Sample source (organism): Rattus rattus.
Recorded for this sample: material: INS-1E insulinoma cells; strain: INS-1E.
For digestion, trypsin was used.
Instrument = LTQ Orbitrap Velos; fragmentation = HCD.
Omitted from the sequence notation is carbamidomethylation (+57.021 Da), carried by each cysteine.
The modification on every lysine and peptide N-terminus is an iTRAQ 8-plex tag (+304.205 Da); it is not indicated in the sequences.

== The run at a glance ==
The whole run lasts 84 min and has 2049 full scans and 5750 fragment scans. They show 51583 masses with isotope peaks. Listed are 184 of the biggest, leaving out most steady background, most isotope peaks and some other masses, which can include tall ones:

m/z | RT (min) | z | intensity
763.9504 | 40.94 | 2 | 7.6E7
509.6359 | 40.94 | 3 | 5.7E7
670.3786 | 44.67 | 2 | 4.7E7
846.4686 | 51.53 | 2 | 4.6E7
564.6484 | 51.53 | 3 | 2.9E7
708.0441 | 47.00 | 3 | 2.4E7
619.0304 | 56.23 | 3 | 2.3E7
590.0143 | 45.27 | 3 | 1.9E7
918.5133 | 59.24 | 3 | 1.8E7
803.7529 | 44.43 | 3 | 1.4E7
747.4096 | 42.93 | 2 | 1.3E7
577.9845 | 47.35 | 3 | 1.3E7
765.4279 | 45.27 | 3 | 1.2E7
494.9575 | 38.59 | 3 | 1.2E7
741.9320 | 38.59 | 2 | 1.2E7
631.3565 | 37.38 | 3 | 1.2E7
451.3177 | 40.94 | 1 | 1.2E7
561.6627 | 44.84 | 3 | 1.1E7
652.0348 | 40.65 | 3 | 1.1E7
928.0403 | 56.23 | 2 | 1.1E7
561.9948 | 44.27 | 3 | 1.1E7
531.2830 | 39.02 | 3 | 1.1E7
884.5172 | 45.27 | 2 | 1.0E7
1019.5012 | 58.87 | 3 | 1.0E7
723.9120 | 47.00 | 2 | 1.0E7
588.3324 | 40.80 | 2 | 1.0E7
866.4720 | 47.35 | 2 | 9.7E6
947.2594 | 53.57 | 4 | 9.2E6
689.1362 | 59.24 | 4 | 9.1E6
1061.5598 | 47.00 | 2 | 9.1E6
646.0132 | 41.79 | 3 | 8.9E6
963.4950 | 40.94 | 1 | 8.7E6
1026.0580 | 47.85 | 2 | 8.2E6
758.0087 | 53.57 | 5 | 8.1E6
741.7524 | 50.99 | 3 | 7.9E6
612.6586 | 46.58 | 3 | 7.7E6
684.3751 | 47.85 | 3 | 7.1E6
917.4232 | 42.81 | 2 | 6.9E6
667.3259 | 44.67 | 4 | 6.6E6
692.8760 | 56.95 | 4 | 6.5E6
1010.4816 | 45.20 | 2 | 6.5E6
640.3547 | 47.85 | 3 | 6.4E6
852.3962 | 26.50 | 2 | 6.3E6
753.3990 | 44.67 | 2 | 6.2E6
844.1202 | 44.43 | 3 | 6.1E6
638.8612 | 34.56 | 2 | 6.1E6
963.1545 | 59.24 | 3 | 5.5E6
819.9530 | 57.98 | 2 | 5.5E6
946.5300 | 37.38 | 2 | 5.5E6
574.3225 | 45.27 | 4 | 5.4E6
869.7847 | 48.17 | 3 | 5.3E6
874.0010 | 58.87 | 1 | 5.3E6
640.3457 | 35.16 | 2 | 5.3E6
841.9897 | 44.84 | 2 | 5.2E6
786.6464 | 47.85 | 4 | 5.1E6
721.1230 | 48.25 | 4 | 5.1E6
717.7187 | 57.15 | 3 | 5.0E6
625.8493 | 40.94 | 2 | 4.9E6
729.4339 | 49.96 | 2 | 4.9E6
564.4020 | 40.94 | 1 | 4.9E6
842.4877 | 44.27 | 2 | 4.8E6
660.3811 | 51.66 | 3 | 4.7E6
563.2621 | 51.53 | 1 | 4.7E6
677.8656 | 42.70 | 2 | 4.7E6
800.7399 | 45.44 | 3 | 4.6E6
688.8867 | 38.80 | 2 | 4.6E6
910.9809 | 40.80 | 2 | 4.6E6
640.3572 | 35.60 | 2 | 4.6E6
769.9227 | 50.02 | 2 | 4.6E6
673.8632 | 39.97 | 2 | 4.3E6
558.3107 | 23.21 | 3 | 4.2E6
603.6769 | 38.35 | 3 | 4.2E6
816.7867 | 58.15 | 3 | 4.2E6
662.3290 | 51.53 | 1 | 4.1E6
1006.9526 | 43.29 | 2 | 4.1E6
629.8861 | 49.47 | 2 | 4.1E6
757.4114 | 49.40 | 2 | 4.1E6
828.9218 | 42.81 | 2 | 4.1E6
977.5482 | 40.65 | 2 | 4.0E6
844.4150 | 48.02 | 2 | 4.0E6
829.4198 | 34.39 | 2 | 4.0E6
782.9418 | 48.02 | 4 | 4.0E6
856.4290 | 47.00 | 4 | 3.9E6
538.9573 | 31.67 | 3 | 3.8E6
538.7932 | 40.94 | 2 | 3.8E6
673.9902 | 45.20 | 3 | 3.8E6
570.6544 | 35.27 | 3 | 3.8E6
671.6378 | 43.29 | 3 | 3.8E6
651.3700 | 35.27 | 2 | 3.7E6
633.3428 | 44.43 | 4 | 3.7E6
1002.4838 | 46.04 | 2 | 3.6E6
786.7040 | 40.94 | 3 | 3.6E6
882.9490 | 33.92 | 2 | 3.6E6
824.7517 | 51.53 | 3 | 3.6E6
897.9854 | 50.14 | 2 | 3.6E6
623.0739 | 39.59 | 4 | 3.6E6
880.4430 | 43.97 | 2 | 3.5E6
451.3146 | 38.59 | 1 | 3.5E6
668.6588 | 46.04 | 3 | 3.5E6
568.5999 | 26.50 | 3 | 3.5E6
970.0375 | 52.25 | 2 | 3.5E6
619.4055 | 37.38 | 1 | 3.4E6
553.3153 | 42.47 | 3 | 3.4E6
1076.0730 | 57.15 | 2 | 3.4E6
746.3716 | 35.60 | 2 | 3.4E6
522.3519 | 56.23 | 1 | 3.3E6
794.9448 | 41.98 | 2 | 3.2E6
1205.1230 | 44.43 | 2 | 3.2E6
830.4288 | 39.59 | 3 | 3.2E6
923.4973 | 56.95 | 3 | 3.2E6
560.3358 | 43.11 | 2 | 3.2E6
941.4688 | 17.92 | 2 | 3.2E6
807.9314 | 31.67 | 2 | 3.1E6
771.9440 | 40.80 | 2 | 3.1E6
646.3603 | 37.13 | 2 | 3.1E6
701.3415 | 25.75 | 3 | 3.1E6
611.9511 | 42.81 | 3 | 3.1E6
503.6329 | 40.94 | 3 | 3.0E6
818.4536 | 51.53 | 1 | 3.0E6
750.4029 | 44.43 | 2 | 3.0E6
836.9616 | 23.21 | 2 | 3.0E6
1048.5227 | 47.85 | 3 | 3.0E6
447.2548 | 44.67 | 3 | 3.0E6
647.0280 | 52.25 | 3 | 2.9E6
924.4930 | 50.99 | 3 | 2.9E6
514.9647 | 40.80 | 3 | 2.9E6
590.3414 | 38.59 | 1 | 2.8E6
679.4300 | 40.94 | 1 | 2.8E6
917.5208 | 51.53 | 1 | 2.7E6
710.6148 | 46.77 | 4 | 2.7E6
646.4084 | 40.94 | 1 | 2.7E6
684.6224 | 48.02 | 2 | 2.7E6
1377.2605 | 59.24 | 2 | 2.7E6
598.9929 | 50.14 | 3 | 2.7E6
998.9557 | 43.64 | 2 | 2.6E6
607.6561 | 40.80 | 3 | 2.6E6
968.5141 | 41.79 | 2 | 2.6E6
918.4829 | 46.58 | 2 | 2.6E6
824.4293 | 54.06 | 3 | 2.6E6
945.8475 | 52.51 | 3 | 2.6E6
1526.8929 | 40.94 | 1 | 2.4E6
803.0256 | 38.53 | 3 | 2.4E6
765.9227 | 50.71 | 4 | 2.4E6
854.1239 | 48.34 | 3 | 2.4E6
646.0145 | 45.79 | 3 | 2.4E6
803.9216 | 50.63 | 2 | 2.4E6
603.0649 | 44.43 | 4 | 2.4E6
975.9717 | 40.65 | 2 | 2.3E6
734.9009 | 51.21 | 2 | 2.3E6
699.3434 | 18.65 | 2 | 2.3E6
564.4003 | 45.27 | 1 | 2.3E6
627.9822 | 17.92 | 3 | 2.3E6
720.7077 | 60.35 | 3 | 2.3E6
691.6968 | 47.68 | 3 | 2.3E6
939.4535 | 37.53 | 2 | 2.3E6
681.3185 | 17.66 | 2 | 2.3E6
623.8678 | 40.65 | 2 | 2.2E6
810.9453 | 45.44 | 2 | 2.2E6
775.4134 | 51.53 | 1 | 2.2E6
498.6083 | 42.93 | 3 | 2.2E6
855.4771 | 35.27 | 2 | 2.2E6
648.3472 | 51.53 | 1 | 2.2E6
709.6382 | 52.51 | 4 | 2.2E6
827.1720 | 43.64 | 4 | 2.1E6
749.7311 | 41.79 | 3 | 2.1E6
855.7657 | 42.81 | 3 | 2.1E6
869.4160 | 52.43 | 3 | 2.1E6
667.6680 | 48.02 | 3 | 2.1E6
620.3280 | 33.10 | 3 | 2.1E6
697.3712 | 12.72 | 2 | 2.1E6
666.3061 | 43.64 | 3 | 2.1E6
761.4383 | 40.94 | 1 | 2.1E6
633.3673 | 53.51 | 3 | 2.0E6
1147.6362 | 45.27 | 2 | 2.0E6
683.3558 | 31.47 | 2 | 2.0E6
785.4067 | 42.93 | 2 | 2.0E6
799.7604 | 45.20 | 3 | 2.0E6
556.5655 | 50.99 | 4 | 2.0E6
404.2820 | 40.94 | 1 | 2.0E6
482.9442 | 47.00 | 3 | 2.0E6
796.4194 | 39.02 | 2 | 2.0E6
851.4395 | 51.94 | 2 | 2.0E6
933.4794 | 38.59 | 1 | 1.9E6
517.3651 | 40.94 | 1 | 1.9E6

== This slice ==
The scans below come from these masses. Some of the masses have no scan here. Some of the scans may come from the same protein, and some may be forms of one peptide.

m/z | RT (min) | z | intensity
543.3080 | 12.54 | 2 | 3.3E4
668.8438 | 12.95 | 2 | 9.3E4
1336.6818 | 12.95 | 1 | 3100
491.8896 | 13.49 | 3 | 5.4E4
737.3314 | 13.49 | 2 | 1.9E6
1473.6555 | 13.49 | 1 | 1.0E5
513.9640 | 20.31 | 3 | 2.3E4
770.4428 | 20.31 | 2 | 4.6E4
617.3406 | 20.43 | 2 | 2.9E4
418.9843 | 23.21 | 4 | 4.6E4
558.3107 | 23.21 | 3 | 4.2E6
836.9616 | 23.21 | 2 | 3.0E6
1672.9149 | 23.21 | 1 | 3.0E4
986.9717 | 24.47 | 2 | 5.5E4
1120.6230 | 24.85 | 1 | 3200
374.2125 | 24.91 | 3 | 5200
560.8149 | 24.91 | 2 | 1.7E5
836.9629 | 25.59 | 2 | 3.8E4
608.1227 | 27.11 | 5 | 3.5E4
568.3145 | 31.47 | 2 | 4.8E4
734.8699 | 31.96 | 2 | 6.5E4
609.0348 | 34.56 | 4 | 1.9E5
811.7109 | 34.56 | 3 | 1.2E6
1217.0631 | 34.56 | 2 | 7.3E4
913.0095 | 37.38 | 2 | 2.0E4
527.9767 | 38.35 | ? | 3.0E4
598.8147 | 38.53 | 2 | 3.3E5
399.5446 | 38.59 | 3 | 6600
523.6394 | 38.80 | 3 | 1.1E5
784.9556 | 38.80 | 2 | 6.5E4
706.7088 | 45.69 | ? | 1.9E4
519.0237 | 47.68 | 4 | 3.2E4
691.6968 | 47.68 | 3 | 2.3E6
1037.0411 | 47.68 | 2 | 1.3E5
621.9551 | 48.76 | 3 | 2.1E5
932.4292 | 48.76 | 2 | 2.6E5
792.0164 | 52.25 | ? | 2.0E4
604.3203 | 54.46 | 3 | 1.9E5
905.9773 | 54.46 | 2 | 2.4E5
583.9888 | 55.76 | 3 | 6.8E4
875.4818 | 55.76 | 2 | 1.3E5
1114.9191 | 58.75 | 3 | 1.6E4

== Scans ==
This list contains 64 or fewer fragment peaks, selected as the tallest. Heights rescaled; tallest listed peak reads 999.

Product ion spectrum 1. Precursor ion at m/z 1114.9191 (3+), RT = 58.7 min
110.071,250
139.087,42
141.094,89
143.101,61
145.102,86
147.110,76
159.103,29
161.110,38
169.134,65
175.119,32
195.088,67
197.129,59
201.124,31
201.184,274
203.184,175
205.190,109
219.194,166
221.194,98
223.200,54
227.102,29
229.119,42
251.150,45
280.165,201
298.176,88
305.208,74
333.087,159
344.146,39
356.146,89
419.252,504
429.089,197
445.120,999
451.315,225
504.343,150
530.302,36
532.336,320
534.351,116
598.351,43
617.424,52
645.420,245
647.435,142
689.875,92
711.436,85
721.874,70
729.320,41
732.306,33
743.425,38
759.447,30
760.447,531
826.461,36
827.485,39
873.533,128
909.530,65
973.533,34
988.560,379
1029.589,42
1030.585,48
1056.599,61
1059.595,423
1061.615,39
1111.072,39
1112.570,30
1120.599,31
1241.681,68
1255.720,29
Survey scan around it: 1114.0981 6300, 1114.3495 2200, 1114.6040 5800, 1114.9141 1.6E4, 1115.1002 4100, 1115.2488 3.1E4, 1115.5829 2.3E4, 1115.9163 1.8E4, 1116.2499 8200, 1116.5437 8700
Assignments:
110.07,immonium H
169.13,int PV-CO
195.09,int HG
197.13,int PV
201.12,int VT
229.12,int LD
251.15,int IH
280.17,int PVT-H2O
298.18,int PVT
305.21,whole tag
333.09,int CGD
344.15,int DID
419.25,b1
451.32,y1
504.34,a2
532.34,b2
534.35,y2-CH4SO
598.35,y2
617.42,a3
645.42,b3
647.44,y3-CH4SO
689.88,y9-CH4SO²⁺
711.44,y3
721.87,y9²⁺
743.43,b4-NH3
760.45,b4
826.46,y4
873.53,b5
909.53,y5-CH4SO
973.53,y5
988.56,b6
1056.60,y6-CH4SO
1059.60,b7
1120.60,y6
1241.68,y8-CH4SO
1255.72,b9
Peptide matches:
  NLLDIDAPVTVCGDIHGQFFDLM[+15.9949]K: 0.99
Protein: Protein phosphatase 3 catalytic subunit alpha (Ppp3ca, P63329, Rattus norvegicus)

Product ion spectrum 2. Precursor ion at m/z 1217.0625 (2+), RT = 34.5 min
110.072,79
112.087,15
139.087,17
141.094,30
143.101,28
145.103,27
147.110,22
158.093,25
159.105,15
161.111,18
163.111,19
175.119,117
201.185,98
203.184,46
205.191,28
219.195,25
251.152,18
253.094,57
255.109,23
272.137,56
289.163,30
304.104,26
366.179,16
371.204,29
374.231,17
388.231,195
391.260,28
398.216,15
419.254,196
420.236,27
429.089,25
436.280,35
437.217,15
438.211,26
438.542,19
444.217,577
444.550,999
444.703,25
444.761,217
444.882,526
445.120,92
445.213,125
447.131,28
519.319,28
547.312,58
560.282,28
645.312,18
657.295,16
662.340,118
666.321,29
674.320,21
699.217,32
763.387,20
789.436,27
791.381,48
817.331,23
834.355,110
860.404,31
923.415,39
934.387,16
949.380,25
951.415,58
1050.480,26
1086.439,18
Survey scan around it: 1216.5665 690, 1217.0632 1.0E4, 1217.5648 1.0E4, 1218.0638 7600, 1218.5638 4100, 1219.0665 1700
Assignments:
110.07,immonium H
112.09,immonium R-NH3
158.09,y1-NH3
175.12,y1
272.14,y2-NH3
289.16,y2
366.18,int LHD
371.20,y3-NH3
388.23,y3
391.26,a1
419.25,b1
437.22,int ALHD
447.13,int DCNG
519.32,a2
547.31,b2
560.28,y5
645.31,b3-NH3
657.30,y6-NH3
662.34,b3
674.32,y6
763.39,a4
791.38,b4
817.33,y7-NH3
834.36,y7
923.42,a5
934.39,b5-NH3
949.38,y8
951.42,b5
1050.48,b6
1086.44,y9
Peptide matches:
  NQDECVIALHDCNGDVNR: 0.99
Protein: Ubiquitin associated protein 2-like (Ubap2l, A0A8I5ZUK2, Rattus norvegicus)

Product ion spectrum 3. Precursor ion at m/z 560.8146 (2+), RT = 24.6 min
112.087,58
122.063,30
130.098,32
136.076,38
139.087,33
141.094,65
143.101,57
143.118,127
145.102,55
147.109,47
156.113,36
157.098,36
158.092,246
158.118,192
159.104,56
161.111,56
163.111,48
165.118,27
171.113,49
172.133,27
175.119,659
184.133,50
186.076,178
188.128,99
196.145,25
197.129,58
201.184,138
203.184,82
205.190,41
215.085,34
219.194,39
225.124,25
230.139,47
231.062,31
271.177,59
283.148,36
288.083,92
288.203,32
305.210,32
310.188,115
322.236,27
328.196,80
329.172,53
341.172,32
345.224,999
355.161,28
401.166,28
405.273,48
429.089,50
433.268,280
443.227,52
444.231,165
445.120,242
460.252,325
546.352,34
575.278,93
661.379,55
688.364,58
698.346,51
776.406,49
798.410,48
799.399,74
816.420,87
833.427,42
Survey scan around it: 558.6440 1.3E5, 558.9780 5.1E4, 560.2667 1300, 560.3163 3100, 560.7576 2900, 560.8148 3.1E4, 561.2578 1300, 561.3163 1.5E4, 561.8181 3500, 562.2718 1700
Assignments:
112.09,immonium R-NH3
143.12,int GL-CO
158.09,y1-NH3
171.11,int GL
175.12,y1
231.06,int DD
271.18,y2-NH3
288.08,int DDG
288.20,y2
305.21,whole tag
328.20,y3-NH3
345.22,y3
401.17,int LDDG
405.27,a1
433.27,b1
443.23,y4-NH3
460.25,y4
546.35,b2
575.28,y5
661.38,b3
688.36,y6
776.41,b4
833.43,b5
Peptide matches:
  QLDDGLR: 0.99
Protein: Calmodulin-lysine N-methyltransferase (Camkmt, B0K012, Rattus norvegicus)

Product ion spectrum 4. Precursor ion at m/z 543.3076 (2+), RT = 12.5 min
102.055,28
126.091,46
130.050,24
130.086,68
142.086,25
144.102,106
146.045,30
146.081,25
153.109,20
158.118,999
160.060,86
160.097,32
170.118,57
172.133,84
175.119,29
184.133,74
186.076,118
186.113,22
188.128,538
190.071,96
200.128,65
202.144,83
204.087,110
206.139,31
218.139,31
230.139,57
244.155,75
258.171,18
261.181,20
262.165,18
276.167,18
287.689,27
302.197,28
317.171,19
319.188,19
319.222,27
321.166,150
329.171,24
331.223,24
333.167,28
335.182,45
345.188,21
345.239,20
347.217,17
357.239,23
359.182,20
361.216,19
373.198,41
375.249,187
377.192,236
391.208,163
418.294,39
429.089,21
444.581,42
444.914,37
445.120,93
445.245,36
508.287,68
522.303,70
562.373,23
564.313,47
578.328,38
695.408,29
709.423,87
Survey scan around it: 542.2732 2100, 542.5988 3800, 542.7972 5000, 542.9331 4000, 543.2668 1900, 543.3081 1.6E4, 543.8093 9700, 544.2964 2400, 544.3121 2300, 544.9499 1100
Assignments: no assignments
Peptide matches: no confident match

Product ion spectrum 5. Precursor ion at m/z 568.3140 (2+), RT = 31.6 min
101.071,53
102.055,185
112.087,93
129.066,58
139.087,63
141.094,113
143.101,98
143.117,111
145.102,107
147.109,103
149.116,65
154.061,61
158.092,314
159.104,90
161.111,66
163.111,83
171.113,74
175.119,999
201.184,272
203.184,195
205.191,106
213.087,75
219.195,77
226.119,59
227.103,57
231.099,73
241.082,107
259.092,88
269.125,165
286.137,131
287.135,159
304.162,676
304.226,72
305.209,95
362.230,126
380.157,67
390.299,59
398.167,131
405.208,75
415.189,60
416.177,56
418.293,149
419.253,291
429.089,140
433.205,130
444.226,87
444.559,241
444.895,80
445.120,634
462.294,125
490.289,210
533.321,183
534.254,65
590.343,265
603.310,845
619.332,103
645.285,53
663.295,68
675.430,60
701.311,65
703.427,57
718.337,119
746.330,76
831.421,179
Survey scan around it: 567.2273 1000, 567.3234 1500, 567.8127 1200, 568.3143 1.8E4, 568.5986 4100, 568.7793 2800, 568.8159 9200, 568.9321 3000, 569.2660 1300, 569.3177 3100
Assignments:
102.06,immonium E
112.09,immonium R-NH3
143.12,int GL-CO
158.09,y1-NH3
171.11,int GL
175.12,y1
231.10,int EE-CO
241.08,int EE-H2O
259.09,int EE
286.14,int DGL
287.14,y2-NH3
304.16,y2
305.21,whole tag
390.30,a1
415.19,y3-H2O
416.18,y3-NH3
418.29,b1
433.21,y3
533.32,b2
590.34,b3
603.31,y5
675.43,a4
701.31,y6-NH3
703.43,b4
718.34,y6
Peptide matches:
  LDGLEER: 0.85
  IDGIEER: 0.10
The I/L forms fit the peaks equally well.
Protein: Proteasome subunit alpha type-1 (Psma1, P18420, Rattus norvegicus)

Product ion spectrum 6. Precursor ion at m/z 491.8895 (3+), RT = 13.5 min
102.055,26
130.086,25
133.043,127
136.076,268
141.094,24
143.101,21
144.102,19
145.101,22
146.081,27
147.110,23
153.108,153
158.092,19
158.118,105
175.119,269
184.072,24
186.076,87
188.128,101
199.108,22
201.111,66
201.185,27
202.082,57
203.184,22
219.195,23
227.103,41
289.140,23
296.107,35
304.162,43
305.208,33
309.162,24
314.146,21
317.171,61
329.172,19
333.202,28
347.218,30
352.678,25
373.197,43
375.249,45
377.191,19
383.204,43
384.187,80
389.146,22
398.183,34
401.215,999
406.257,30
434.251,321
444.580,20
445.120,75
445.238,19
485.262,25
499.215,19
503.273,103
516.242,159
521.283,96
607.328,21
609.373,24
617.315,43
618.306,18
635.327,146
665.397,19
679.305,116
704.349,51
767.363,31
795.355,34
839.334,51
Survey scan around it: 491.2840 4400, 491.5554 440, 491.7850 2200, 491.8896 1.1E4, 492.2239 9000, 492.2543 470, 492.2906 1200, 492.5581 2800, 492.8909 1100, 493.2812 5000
Assignments:
102.06,immonium E
133.04,immonium C(cam)
136.08,immonium Y
158.09,y1-NH3
175.12,y1
184.07,int SN-H2O
199.11,int PE-CO
201.11,y3²⁺
202.08,int SN
227.10,int PE
304.16,y2
305.21,whole tag
383.20,y3-H2O
384.19,y3-NH3
401.22,y3
406.26,a1
434.25,b1
499.22,y4-NH3
503.27,b2-H2O
516.24,y4
521.28,b2
617.32,b3-H2O
618.31,b3-NH3
635.33,b3
679.31,y5
767.36,a4
795.36,b4
839.33,y6
Peptide matches:
  ESNCYDPER: 0.99
Protein: Clathrin heavy chain 1 (Cltc, P11442, Rattus norvegicus)

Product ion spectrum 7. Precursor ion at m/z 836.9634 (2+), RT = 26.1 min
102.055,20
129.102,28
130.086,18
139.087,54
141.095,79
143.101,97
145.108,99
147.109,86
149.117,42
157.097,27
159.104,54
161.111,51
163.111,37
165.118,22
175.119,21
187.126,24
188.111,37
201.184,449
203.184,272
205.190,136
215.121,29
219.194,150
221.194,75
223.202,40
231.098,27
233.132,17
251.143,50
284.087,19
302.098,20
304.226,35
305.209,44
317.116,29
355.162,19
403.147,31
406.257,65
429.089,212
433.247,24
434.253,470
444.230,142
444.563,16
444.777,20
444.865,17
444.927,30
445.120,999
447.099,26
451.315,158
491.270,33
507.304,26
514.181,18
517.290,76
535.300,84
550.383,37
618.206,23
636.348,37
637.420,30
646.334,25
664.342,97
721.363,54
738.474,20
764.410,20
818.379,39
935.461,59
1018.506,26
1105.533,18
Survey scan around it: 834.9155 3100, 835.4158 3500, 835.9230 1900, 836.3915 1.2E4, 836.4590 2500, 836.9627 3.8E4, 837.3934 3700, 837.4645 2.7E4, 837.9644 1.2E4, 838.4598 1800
Assignments:
102.06,immonium E
284.09,int EGD-H2O
302.10,int EGD
305.21,whole tag
403.15,int TEGD
406.26,a1
434.25,b1
451.32,y1
507.30,a2
517.29,b2-H2O
535.30,b2
550.38,y2
636.35,a3
637.42,y3
646.33,b3-H2O
664.34,b3
721.36,b4
818.38,b5-H2O
935.46,b6
1018.51,b7-H2O
1105.53,b8-H2O
Peptide matches:
  ETEGDVTSVK: 0.99
Protein: T-complex protein 1 subunit theta (Cct8, D4ACB8, Rattus norvegicus)

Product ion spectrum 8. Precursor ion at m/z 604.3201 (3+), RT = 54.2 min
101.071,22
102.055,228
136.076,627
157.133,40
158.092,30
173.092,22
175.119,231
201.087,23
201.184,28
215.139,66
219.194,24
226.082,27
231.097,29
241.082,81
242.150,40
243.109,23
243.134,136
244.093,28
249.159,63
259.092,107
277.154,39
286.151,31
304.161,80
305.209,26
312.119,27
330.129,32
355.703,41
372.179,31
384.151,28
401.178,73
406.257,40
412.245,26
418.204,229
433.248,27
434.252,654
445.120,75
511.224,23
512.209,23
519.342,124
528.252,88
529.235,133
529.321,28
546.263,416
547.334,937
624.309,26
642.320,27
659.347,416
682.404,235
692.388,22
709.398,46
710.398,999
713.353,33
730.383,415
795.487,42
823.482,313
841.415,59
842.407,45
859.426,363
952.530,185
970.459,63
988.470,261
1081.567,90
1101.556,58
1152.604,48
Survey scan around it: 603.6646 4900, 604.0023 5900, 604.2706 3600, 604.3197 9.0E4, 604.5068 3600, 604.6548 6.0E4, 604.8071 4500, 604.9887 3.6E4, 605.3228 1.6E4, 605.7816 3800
Assignments:
101.07,immonium Q
102.06,immonium E
136.08,immonium Y
158.09,y1-NH3
173.09,int EA-CO
175.12,y1
201.09,int EA
215.14,int LE-CO
226.08,int NE-H2O
231.10,int EE-CO
241.08,int EE-H2O
242.15,int LQ
243.11,int QN
243.13,int LE
244.09,int NE
249.16,int LY-CO
259.09,int EE
277.15,int LY
286.15,y2-H2O
304.16,y2
305.21,whole tag
312.12,int EEA-H2O
330.13,int EEA
372.18,int LEE
401.18,y3-NH3
406.26,a1
418.20,y3
434.25,b1
519.34,a2
528.25,y4-H2O
529.24,y4-NH3
546.26,y4
547.33,b2
642.32,y5-NH3
659.35,y5
682.40,a3
692.39,b3-H2O
710.40,b3
713.35,y6-NH3
730.38,y6
795.49,a4
823.48,b4
841.42,y7-H2O
842.41,y7-NH3
859.43,y7
952.53,b5
970.46,y8-H2O
988.47,y8
1081.57,b6
1101.56,y9
1152.60,b7
Peptide matches:
  ELYLEEALQNER: 0.99
Protein: Ethylmalonyl-CoA decarboxylase (Echdc1, Q6AYG5, Rattus norvegicus)

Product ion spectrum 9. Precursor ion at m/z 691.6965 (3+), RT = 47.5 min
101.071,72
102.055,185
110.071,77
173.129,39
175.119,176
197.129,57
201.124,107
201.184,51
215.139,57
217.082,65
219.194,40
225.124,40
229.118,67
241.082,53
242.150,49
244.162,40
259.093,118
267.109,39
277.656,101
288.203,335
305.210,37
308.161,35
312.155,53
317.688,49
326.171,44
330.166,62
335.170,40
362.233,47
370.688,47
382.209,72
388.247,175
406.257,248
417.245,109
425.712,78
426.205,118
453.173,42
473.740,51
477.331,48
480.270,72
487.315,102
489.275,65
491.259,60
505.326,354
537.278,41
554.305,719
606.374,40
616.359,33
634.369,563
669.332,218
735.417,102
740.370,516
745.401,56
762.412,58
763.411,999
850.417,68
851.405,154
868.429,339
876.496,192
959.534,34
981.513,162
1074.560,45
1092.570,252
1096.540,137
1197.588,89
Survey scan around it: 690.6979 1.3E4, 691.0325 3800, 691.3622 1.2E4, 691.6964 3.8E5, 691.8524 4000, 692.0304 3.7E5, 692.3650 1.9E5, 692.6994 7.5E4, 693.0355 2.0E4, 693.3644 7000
Assignments:
101.07,immonium Q
102.06,immonium E
110.07,immonium H
175.12,y1
197.13,int LT-H2O
201.12,int VE-CO
215.14,int LT
217.08,int TD
229.12,int VE
241.08,int EE-H2O
242.15,int LQ
259.09,int EE
267.11,int HE
277.66,y4²⁺
288.20,y2
305.21,whole tag
312.16,int LTD-H2O
330.17,int LTD
335.17,y5²⁺
370.69,y6²⁺
406.26,b1
417.25,y3
425.71,y7-H2O²⁺
426.21,y7-NH3²⁺
453.17,int ADHE
477.33,a2
487.32,b2-H2O
491.26,y8²⁺
505.33,b2
537.28,y4-NH3
554.31,y4
606.37,a3
616.36,b3-H2O
634.37,b3
669.33,y5
735.42,a4
740.37,y6
745.40,b4-H2O
763.41,b4
850.42,y7-H2O
851.41,y7-NH3
868.43,y7
876.50,b5
959.53,b6-H2O
981.51,y8
1074.56,b7-H2O
1092.57,b7
1096.54,y9
1197.59,y10
Peptide matches:
  TVEELTDLQADHELR: 0.99
Protein: Cilia- and flagella-associated protein 418 (Cfap418, Q6AY71, Rattus norvegicus)

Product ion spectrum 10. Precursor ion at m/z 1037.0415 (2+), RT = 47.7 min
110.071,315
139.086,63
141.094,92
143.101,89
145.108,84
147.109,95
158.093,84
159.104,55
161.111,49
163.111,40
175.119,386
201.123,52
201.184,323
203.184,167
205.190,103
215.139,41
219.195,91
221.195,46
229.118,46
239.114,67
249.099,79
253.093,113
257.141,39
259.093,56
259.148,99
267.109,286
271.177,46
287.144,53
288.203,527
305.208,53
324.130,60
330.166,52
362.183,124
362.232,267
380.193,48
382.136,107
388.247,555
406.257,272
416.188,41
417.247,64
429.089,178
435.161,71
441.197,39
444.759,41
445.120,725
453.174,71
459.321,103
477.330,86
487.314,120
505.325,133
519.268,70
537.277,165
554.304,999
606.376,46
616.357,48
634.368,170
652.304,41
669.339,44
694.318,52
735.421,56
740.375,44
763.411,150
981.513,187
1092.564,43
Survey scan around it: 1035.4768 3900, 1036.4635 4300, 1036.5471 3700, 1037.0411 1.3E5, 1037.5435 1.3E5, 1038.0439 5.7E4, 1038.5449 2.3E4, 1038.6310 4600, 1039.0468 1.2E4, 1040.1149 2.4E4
Same neutral mass as scan 9, in a different charge state and at about the same time. The peaks in common include scan 9's b7, y1, y2, y3, y4, y5, y6 and y8.
Assignments:
110.07,immonium H
158.09,y1-NH3
175.12,y1
201.12,int VE-CO
215.14,int LT
229.12,int VE
239.11,int HE-CO
249.10,int HE-H2O
253.09,int DH
259.09,int EE
267.11,int HE
271.18,y2-NH3
288.20,y2
305.21,whole tag
324.13,int ADH
330.17,int LTD
362.18,int HEL-H2O
380.19,int HEL
382.14,int DHE
406.26,b1
417.25,y3
453.17,int ADHE
477.33,a2
487.31,b2-H2O
505.33,b2
537.28,y4-NH3
554.30,y4
606.38,a3
616.36,b3-H2O
634.37,b3
652.30,y5-NH3
669.34,y5
735.42,a4
740.38,y6
763.41,b4
981.51,y8
1092.56,b7
Peptide matches:
  TVEELTDLQADHELR: 0.99
Protein: Cilia- and flagella-associated protein 418 (Cfap418, Q6AY71, Rattus norvegicus)

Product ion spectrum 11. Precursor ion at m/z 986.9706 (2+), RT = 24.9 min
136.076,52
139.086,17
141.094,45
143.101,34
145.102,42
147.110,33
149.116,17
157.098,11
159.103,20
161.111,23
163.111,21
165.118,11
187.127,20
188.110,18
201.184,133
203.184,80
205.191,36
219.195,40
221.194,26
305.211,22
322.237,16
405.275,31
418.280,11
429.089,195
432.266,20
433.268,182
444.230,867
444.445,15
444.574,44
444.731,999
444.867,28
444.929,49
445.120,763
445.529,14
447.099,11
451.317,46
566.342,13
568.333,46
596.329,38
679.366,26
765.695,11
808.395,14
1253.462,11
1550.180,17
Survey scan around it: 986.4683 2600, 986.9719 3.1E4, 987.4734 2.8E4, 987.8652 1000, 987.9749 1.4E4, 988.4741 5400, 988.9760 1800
Assignments: no assignments
Peptide matches: unidentified

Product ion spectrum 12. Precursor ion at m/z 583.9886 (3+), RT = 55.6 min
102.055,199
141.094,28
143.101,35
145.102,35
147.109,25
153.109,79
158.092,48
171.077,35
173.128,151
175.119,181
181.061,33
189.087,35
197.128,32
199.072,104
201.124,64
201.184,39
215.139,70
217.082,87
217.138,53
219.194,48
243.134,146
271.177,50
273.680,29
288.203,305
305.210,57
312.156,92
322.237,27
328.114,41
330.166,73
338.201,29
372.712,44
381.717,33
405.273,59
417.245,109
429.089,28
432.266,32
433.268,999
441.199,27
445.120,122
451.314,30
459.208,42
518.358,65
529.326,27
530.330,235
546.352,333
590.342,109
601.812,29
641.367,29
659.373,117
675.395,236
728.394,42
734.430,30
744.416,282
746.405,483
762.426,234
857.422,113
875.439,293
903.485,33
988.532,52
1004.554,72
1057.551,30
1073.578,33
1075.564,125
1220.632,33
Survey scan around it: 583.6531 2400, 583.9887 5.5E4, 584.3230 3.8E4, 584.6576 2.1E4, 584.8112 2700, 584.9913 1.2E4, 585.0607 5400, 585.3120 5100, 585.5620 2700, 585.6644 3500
Assignments:
102.06,immonium E
158.09,y1-NH3
173.13,int SL-CO
175.12,y1
189.09,int ES-CO
199.07,int ES-H2O
201.12,int SL
215.14,int IE-CO
217.08,int ES
243.13,int IE
271.18,y2-NH3
288.20,y2
305.21,whole tag
312.16,int IES-H2O
330.17,int IES
405.27,a1
417.25,y3
433.27,b1
459.21,int ESLE
518.36,a2
529.33,b2-NH3
530.33,y4
546.35,b2
641.37,y5-H2O
659.37,y5
675.40,b3
728.39,y6-H2O
734.43,a4
744.42,b4-H2O
746.41,y6
762.43,b4
875.44,y7
988.53,y8
1004.55,b6
1057.55,y9-H2O
1073.58,b7-H2O
1075.56,y9
1220.63,b8
Peptide matches:
  QIESLESELELR: 0.99
Protein: Kinesin family member 4A (Kif4a, E9PSJ3, Rattus norvegicus)

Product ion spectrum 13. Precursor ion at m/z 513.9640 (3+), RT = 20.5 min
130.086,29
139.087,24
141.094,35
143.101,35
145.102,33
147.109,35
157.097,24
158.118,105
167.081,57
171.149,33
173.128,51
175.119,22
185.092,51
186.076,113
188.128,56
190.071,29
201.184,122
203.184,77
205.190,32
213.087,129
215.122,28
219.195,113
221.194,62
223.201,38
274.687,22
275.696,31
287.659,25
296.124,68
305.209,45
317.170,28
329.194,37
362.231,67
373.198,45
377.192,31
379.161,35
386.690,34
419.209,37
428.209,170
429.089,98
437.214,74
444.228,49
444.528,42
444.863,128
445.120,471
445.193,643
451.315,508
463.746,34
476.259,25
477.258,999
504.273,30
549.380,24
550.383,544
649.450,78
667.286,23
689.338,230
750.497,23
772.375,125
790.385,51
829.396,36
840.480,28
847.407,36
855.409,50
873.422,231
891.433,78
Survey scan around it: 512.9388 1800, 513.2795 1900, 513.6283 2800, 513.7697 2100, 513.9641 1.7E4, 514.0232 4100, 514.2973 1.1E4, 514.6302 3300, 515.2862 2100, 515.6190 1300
Assignments:
185.09,int DP-CO
213.09,int DP
275.70,y2²⁺
305.21,whole tag
362.23,b1
451.32,y1
477.26,b2
550.38,y2
649.45,y3
689.34,b4
750.50,y4
772.38,b5-H2O
790.39,b5
873.42,b6-H2O
891.43,b6
Peptide matches:
  GDPDTTVVK: 0.99
Protein: DNA topoisomerase 2 (Top2b, A0A8I5Y7L4, Rattus norvegicus)

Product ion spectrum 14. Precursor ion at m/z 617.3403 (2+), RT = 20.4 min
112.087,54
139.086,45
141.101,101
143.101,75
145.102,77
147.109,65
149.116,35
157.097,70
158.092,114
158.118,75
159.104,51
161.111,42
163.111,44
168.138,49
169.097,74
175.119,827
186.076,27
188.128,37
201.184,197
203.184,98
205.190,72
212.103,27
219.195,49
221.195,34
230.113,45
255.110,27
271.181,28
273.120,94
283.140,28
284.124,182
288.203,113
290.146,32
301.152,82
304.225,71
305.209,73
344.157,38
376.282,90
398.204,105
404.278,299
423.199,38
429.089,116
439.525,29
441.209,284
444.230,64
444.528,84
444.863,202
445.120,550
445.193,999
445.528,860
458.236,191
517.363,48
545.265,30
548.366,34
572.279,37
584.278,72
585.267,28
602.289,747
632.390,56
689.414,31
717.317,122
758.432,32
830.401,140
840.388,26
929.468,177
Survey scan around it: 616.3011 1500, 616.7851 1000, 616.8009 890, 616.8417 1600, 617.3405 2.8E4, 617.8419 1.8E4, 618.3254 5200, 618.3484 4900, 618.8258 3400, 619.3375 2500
Assignments:
112.09,immonium R-NH3
158.09,y1-NH3
175.12,y1
273.12,y2-NH3
284.12,int PAD
290.15,y2
305.21,whole tag
344.16,y3-NH3
376.28,a1
404.28,b1
441.21,y4-NH3
458.24,y4
517.36,b2
545.27,y5
584.28,y6-H2O
585.27,y6-NH3
602.29,y6
632.39,b3
689.41,b4
717.32,y7
758.43,b5-H2O
830.40,y8
Peptide matches:
  VIDGSPADR: 0.99
Protein: Membrane-associated guanylate kinase, WW and PDZ domain-containing protein 3 (Magi3, Q9JK71, Rattus norvegicus)

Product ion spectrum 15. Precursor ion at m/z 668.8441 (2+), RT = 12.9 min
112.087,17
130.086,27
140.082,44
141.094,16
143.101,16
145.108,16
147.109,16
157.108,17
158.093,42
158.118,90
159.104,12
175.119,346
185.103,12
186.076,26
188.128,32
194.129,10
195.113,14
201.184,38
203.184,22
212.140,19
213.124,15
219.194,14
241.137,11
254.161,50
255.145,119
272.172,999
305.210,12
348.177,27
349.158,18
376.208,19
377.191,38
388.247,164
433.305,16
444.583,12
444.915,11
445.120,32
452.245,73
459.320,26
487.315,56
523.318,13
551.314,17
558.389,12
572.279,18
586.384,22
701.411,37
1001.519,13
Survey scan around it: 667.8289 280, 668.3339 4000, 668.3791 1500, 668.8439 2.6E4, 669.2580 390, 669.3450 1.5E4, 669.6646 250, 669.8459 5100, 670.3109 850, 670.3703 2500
Assignments:
112.09,immonium R-NH3
157.11,y1-H2O
158.09,y1-NH3
175.12,y1
254.16,y2-H2O
255.15,y2-NH3
272.17,y2
305.21,whole tag
452.25,b1
487.32,b2-CH4SO
523.32,a2
551.31,b2
572.28,y5
586.38,b3-CH4SO
701.41,b4-CH4SO
1001.52,b7-CH4SO
Peptide matches:
  M[+15.9949]VVDQGDPR: 0.99
Protein: non-specific serine/threonine protein kinase (Pak6, A0ABK0LCF1, Rattus norvegicus)

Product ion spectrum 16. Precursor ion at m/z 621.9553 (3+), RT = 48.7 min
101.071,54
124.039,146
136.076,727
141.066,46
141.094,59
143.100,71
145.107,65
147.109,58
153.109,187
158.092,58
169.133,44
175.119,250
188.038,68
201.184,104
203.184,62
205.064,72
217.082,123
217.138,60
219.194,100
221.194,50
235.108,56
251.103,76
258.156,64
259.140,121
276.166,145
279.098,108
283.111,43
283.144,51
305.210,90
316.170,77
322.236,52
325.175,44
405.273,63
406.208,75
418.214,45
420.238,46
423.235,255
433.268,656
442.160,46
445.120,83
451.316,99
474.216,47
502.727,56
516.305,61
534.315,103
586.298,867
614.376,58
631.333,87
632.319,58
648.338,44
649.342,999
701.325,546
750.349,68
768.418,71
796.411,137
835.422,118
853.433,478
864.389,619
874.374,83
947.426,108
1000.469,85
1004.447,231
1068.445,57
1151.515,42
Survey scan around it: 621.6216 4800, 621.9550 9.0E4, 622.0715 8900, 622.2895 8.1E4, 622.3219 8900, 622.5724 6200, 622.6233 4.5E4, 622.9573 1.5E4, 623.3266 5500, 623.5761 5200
Assignments:
101.07,immonium Q
136.08,immonium Y
158.09,y1-NH3
175.12,y1
205.06,int GM[+15.9949]
217.08,int TD
251.10,int YD-CO
258.16,y2-H2O
259.14,y2-NH3
276.17,y2
279.10,int YD
305.21,whole tag
405.27,a1
406.21,y3-NH3
423.24,y3
433.27,b1
442.16,int YDY
516.31,b2-H2O
534.32,b2
586.30,y4
631.33,b3-H2O
632.32,b3-NH3
649.34,b3
701.33,y5
768.42,a4
796.41,b4
835.42,b5-H2O
853.43,b5
864.39,y6
947.43,y7-CH4SO
1000.47,b6
1004.45,y8-CH4SO
1068.45,y8
1151.52,y9-CH4SO
Peptide matches:
  QTDFGM[+15.9949]YDYFTR: 0.99
Protein: Phosphatidylinositol 4-kinase alpha (Pi4ka, O08662, Rattus norvegicus)

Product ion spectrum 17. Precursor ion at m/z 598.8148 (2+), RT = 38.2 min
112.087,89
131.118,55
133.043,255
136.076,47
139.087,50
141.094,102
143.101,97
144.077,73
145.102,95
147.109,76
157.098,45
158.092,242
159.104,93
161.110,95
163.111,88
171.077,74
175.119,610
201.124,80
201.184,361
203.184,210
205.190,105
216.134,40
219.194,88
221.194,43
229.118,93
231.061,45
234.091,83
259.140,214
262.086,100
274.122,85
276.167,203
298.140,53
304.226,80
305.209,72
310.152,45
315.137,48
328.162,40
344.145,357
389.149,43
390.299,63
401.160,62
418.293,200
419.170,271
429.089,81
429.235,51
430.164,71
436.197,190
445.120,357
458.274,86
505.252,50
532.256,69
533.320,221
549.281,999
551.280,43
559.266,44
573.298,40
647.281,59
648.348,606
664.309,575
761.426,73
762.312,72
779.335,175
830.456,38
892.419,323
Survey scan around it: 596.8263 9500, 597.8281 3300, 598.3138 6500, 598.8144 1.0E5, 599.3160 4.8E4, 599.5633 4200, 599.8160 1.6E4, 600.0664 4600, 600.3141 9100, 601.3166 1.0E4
Assignments:
112.09,immonium R-NH3
133.04,immonium C(cam)
158.09,y1-NH3
175.12,y1
201.12,int DL-CO
229.12,int DL
231.06,int DD
234.09,int CT-CO
259.14,y2-NH3
262.09,int CT
274.12,int LC
276.17,y2
305.21,whole tag
344.15,int DDL
389.15,int DLC
390.30,a1
418.29,b1
419.17,y3-NH3
436.20,y3
532.26,y4-NH3
533.32,b2
549.28,y4
647.28,y5-NH3
648.35,b3
664.31,y5
762.31,y6-NH3
779.34,y6
Peptide matches:
  LDDLCTR: 0.99
Protein: Ankyrin repeat domain-containing protein 54 (Ankrd54, Q566C8, Rattus norvegicus)

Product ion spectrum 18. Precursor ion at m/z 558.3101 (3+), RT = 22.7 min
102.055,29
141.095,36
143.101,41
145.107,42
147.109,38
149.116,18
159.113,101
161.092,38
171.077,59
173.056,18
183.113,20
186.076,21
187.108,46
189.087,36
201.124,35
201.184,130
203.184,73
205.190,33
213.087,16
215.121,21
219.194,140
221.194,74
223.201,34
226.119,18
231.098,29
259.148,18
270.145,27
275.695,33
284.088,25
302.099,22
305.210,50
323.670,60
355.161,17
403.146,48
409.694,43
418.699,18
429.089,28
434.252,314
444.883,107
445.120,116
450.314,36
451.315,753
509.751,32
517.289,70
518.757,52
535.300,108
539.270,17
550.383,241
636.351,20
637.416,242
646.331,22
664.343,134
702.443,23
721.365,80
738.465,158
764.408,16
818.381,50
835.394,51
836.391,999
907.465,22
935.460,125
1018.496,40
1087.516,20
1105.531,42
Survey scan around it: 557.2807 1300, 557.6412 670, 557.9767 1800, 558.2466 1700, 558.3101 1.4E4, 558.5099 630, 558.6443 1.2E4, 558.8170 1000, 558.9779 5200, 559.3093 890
Same neutral mass as scan 7, at another charge, but 3 min earlier. Recurring here: scan 7's b1, b2, b3, b4, b6, y1, y2 and y3.
Assignments:
102.06,immonium E
159.11,int SV-CO
161.09,int TS-CO
171.08,int TS-H2O
173.06,int GD
183.11,int VT-H2O
187.11,int SV
189.09,int TS
201.12,int VT
213.09,int TE-H2O
231.10,int TE
275.70,y2²⁺
284.09,int EGD-H2O
302.10,int EGD
305.21,whole tag
403.15,int TEGD
434.25,b1
451.32,y1
517.29,b2-H2O
535.30,b2
550.38,y2
636.35,a3
637.42,y3
646.33,b3-H2O
664.34,b3
721.37,b4
738.47,y4
818.38,b5-H2O
836.39,b5
907.47,a6
935.46,b6
1018.50,b7-H2O
1105.53,b8-H2O
Peptide matches:
  ETEGDVTSVK: 0.99
Protein: T-complex protein 1 subunit theta (Cct8, D4ACB8, Rattus norvegicus)

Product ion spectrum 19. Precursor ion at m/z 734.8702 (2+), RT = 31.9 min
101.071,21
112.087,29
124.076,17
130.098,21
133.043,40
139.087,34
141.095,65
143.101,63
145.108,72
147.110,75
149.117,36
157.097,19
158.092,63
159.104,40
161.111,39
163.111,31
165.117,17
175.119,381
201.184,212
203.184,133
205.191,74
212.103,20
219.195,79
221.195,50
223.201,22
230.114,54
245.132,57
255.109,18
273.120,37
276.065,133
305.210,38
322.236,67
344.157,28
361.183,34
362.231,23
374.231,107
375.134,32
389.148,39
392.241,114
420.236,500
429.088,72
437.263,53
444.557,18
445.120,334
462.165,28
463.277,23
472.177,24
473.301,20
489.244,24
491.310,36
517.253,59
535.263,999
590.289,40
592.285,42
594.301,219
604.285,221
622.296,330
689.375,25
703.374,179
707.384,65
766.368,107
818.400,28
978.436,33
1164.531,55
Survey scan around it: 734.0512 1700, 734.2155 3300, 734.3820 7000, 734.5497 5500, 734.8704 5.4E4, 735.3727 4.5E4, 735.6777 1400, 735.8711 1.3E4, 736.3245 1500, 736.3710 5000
Assignments:
101.07,immonium Q
112.09,immonium R-NH3
133.04,immonium C(cam)
158.09,y1-NH3
175.12,y1
273.12,y2-NH3
305.21,whole tag
344.16,y3-NH3
361.18,y3
392.24,b1
473.30,b2-H2O
489.24,y4
491.31,b2
590.29,y5
703.37,y6
766.37,b4
818.40,y7
978.44,y8
Peptide matches:
  SVCDLTQADR: 0.99
Protein: Small nuclear ribonucleoprotein U11/U12 subunit 48 (Snrnp48, A0A8I6A3E2, Rattus norvegicus)

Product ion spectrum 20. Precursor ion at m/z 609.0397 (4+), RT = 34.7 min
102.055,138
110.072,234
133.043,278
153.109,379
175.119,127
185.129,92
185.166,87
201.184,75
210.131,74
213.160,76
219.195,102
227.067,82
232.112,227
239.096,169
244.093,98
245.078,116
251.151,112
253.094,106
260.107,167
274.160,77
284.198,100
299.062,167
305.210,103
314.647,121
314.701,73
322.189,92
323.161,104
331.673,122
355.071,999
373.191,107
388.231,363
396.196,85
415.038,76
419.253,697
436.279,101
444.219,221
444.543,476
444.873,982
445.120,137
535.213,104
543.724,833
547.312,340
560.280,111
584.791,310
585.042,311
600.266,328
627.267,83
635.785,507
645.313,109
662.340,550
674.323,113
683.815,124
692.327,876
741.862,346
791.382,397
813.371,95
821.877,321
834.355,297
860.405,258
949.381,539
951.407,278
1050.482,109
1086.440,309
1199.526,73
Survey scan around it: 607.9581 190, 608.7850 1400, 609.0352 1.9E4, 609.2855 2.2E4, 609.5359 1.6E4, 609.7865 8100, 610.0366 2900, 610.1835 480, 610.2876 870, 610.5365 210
Same neutral mass as scan 2, in a different charge state and at about the same time. Recurring here: that scan's b6, y1, y3, y5, y6, y7, y8 and y9.
Assignments:
102.06,immonium E
110.07,immonium H
133.04,immonium C(cam)
175.12,y1
185.13,int IA
185.17,int VI-CO
213.16,int VI
227.07,int DE-H2O
232.11,int CV-CO
244.09,int QD
245.08,int DE
251.15,int LH
253.09,int HD
260.11,int CV
284.20,int VIA
305.21,whole tag
322.19,int ALH
373.19,int CVI
388.23,y3
419.25,b1
535.21,y9-NH3²⁺
543.72,y9²⁺
547.31,b2
560.28,y5
600.27,y10²⁺
627.27,y11-NH3²⁺
635.79,y11²⁺
645.31,b3-NH3
662.34,b3
674.32,y6
683.82,y12-NH3²⁺
692.33,y12²⁺
741.86,y13²⁺
791.38,b4
813.37,y14-NH3²⁺
821.88,y14²⁺
834.36,y7
949.38,y8
1050.48,b6
1086.44,y9
1199.53,y10
Peptide matches:
  NQDECVIALHDCNGDVNR: 0.90
Protein: Ubiquitin associated protein 2-like (Ubap2l, A0A8I5ZUK2, Rattus norvegicus)

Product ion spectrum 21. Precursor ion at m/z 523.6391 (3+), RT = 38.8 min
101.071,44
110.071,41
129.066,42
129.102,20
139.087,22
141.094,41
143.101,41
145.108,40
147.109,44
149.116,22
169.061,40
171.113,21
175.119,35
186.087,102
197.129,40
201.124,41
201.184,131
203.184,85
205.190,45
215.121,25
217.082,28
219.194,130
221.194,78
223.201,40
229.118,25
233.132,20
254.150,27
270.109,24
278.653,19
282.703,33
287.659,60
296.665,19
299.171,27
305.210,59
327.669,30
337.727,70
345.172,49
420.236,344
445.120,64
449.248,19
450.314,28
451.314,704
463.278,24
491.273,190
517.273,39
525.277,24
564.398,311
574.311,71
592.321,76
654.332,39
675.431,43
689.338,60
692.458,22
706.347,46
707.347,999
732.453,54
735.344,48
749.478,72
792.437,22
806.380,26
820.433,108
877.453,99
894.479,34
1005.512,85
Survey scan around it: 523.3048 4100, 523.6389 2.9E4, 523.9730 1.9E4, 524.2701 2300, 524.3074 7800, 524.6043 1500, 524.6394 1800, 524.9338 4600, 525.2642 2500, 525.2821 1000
Assignments:
101.07,immonium Q
171.11,int LG
186.09,int GQ
201.12,int DL-CO
217.08,int TD
229.12,int DL
282.70,y2²⁺
299.17,int LGQ
305.21,whole tag
420.24,b1
451.31,y1
463.28,a2
491.27,b2
564.40,y2
574.31,b3-H2O
592.32,b3
675.43,y3-NH3
689.34,b4-H2O
692.46,y3
707.35,b4
732.45,y4-NH3
749.48,y4
792.44,a5
820.43,b5
877.45,b6
1005.51,b7
Peptide matches:
  DATDLGQLK: 0.99
Protein: Origin recognition complex subunit 5 (Orc5, A0A0G2K6D6, Rattus norvegicus)

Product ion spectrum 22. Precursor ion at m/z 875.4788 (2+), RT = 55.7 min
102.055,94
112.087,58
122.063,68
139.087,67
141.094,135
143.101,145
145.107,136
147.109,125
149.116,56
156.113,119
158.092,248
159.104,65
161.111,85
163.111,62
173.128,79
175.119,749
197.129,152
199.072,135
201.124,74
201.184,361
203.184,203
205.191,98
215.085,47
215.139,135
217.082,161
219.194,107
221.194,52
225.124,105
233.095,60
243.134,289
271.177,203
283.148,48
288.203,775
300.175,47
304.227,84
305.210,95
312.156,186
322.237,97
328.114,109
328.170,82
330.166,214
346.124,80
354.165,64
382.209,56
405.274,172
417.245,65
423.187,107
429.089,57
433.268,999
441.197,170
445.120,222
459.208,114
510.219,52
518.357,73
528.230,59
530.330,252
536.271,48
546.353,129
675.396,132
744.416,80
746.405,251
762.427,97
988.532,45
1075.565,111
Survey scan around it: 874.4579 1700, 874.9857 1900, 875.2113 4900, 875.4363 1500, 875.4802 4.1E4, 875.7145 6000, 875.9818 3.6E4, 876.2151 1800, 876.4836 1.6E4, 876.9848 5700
Same neutral mass as scan 12, in a different charge state and at about the same time. Shared peaks include that scan's b4, y1, y2, y3, y4, y6, y8 and y9.
Assignments:
102.06,immonium E
112.09,immonium R-NH3
158.09,y1-NH3
173.13,int SL-CO
175.12,y1
199.07,int ES-H2O
201.12,int SL
215.14,int IE-CO
217.08,int ES
225.12,int IE-H2O
243.13,int IE
271.18,y2-NH3
288.20,y2
305.21,whole tag
312.16,int IES-H2O
328.11,int ESE-H2O
330.17,int IES
346.12,int ESE
405.27,a1
417.25,y3
433.27,b1
459.21,int ESLE
518.36,a2
530.33,y4
546.35,b2
675.40,b3
744.42,b4-H2O
746.41,y6
762.43,b4
988.53,y8
1075.57,y9
Peptide matches:
  QIESLESELELR: 0.99
Protein: Kinesin family member 4A (Kif4a, E9PSJ3, Rattus norvegicus)

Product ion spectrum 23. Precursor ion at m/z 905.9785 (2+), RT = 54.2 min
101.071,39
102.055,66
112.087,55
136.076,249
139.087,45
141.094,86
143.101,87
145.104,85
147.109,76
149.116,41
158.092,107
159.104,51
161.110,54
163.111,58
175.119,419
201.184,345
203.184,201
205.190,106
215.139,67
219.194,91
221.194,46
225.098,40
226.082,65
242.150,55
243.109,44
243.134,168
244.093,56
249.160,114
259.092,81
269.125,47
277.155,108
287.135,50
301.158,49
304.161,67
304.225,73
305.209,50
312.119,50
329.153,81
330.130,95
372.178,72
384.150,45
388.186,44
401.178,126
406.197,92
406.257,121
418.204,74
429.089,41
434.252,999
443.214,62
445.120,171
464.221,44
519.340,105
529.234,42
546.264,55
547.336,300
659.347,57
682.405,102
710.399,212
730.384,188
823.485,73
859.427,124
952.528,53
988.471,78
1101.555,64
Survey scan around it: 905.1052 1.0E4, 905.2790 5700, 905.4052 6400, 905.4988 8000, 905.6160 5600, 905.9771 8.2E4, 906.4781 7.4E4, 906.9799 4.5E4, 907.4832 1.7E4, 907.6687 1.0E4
The same neutral mass as scan 8, at another charge and at about the same time. Shared peaks include that scan's y2, y3, y4, y5, y6, y7, y8 and y9.
Assignments:
101.07,immonium Q
102.06,immonium E
112.09,immonium R-NH3
136.08,immonium Y
158.09,y1-NH3
175.12,y1
215.14,int LE-CO
226.08,int NE-H2O
242.15,int LQ
243.11,int QN
243.13,int LE
244.09,int NE
249.16,int LY-CO
259.09,int EE
277.16,int LY
287.14,y2-NH3
304.16,y2
305.21,whole tag
312.12,int EEA-H2O
330.13,int EEA
372.18,int LEE
388.19,int YLE-H2O
401.18,y3-NH3
406.20,int YLE
406.26,a1
418.20,y3
434.25,b1
443.21,int LEEA
519.34,a2
529.23,y4-NH3
546.26,y4
547.34,b2
659.35,y5
682.41,a3
710.40,b3
730.38,y6
823.49,b4
859.43,y7
952.53,b5
988.47,y8
1101.56,y9
Peptide matches:
  ELYLEEALQNER: 0.99
Protein: Ethylmalonyl-CoA decarboxylase (Echdc1, Q6AYG5, Rattus norvegicus)

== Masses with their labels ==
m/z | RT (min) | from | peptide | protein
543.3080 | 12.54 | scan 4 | unknown | -
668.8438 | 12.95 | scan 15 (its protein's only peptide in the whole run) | M[+15.9949]VVDQGDPR | Pak6 (rests on one peptide)
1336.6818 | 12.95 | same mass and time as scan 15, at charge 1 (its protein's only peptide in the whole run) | M[+15.9949]VVDQGDPR | Pak6 (rests on one peptide)
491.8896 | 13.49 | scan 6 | ESNCYDPER | Cltc
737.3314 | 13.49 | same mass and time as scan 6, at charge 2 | ESNCYDPER | Cltc
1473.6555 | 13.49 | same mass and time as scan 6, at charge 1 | ESNCYDPER | Cltc
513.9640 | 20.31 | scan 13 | GDPDTTVVK | Top2b
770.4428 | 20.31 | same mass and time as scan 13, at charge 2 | GDPDTTVVK | Top2b
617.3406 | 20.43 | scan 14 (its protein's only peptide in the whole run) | VIDGSPADR | Magi3 (rests on one peptide)
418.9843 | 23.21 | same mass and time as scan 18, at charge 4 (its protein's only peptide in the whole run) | ETEGDVTSVK | Cct8 (rests on one peptide)
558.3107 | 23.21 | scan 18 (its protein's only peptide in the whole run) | ETEGDVTSVK | Cct8 (rests on one peptide)
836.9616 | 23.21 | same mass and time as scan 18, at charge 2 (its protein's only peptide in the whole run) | ETEGDVTSVK | Cct8 (rests on one peptide)
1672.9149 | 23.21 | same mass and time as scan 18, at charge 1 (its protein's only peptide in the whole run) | ETEGDVTSVK | Cct8 (rests on one peptide)
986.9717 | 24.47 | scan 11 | unknown | -
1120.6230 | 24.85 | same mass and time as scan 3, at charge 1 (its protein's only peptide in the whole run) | QLDDGLR | Camkmt (rests on one peptide)
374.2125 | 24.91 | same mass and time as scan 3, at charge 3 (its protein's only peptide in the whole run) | QLDDGLR | Camkmt (rests on one peptide)
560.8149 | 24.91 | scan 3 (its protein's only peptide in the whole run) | QLDDGLR | Camkmt (rests on one peptide)
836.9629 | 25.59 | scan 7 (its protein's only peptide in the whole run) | ETEGDVTSVK | Cct8 (rests on one peptide)
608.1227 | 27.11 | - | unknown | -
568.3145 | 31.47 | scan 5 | LDGLEER | Psma1
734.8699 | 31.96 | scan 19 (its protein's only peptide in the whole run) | SVCDLTQADR | Snrnp48 (rests on one peptide)
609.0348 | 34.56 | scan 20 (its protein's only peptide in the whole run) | NQDECVIALHDCNGDVNR | Ubap2l (rests on one peptide)
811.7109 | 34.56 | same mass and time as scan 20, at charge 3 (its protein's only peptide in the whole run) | NQDECVIALHDCNGDVNR | Ubap2l (rests on one peptide)
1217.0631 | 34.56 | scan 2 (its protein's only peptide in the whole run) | NQDECVIALHDCNGDVNR | Ubap2l (rests on one peptide)
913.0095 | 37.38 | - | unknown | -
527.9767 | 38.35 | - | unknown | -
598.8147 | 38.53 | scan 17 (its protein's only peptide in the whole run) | LDDLCTR | Ankrd54 (rests on one peptide)
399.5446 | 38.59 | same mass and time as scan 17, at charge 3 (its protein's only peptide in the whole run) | LDDLCTR | Ankrd54 (rests on one peptide)
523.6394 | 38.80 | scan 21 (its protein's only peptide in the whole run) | DATDLGQLK | Orc5 (rests on one peptide)
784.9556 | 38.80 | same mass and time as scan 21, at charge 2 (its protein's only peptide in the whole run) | DATDLGQLK | Orc5 (rests on one peptide)
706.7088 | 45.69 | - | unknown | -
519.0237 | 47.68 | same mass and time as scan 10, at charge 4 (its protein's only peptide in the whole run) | TVEELTDLQADHELR | Cfap418 (rests on one peptide)
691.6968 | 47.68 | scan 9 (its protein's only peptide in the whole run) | TVEELTDLQADHELR | Cfap418 (rests on one peptide)
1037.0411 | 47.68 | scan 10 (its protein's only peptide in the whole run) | TVEELTDLQADHELR | Cfap418 (rests on one peptide)
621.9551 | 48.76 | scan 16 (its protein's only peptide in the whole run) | QTDFGM[+15.9949]YDYFTR | Pi4ka (rests on one peptide)
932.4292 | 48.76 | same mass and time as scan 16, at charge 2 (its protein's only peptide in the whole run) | QTDFGM[+15.9949]YDYFTR | Pi4ka (rests on one peptide)
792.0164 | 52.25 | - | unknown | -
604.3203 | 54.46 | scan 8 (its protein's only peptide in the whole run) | ELYLEEALQNER | Echdc1 (rests on one peptide)
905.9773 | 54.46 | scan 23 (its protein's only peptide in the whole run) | ELYLEEALQNER | Echdc1 (rests on one peptide)
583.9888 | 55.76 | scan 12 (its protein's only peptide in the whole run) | QIESLESELELR | Kif4a (rests on one peptide)
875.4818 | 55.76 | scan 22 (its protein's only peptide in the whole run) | QIESLESELELR | Kif4a (rests on one peptide)
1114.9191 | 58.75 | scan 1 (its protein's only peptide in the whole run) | NLLDIDAPVTVCGDIHGQFFDLM[+15.9949]K | Ppp3ca (rests on one peptide)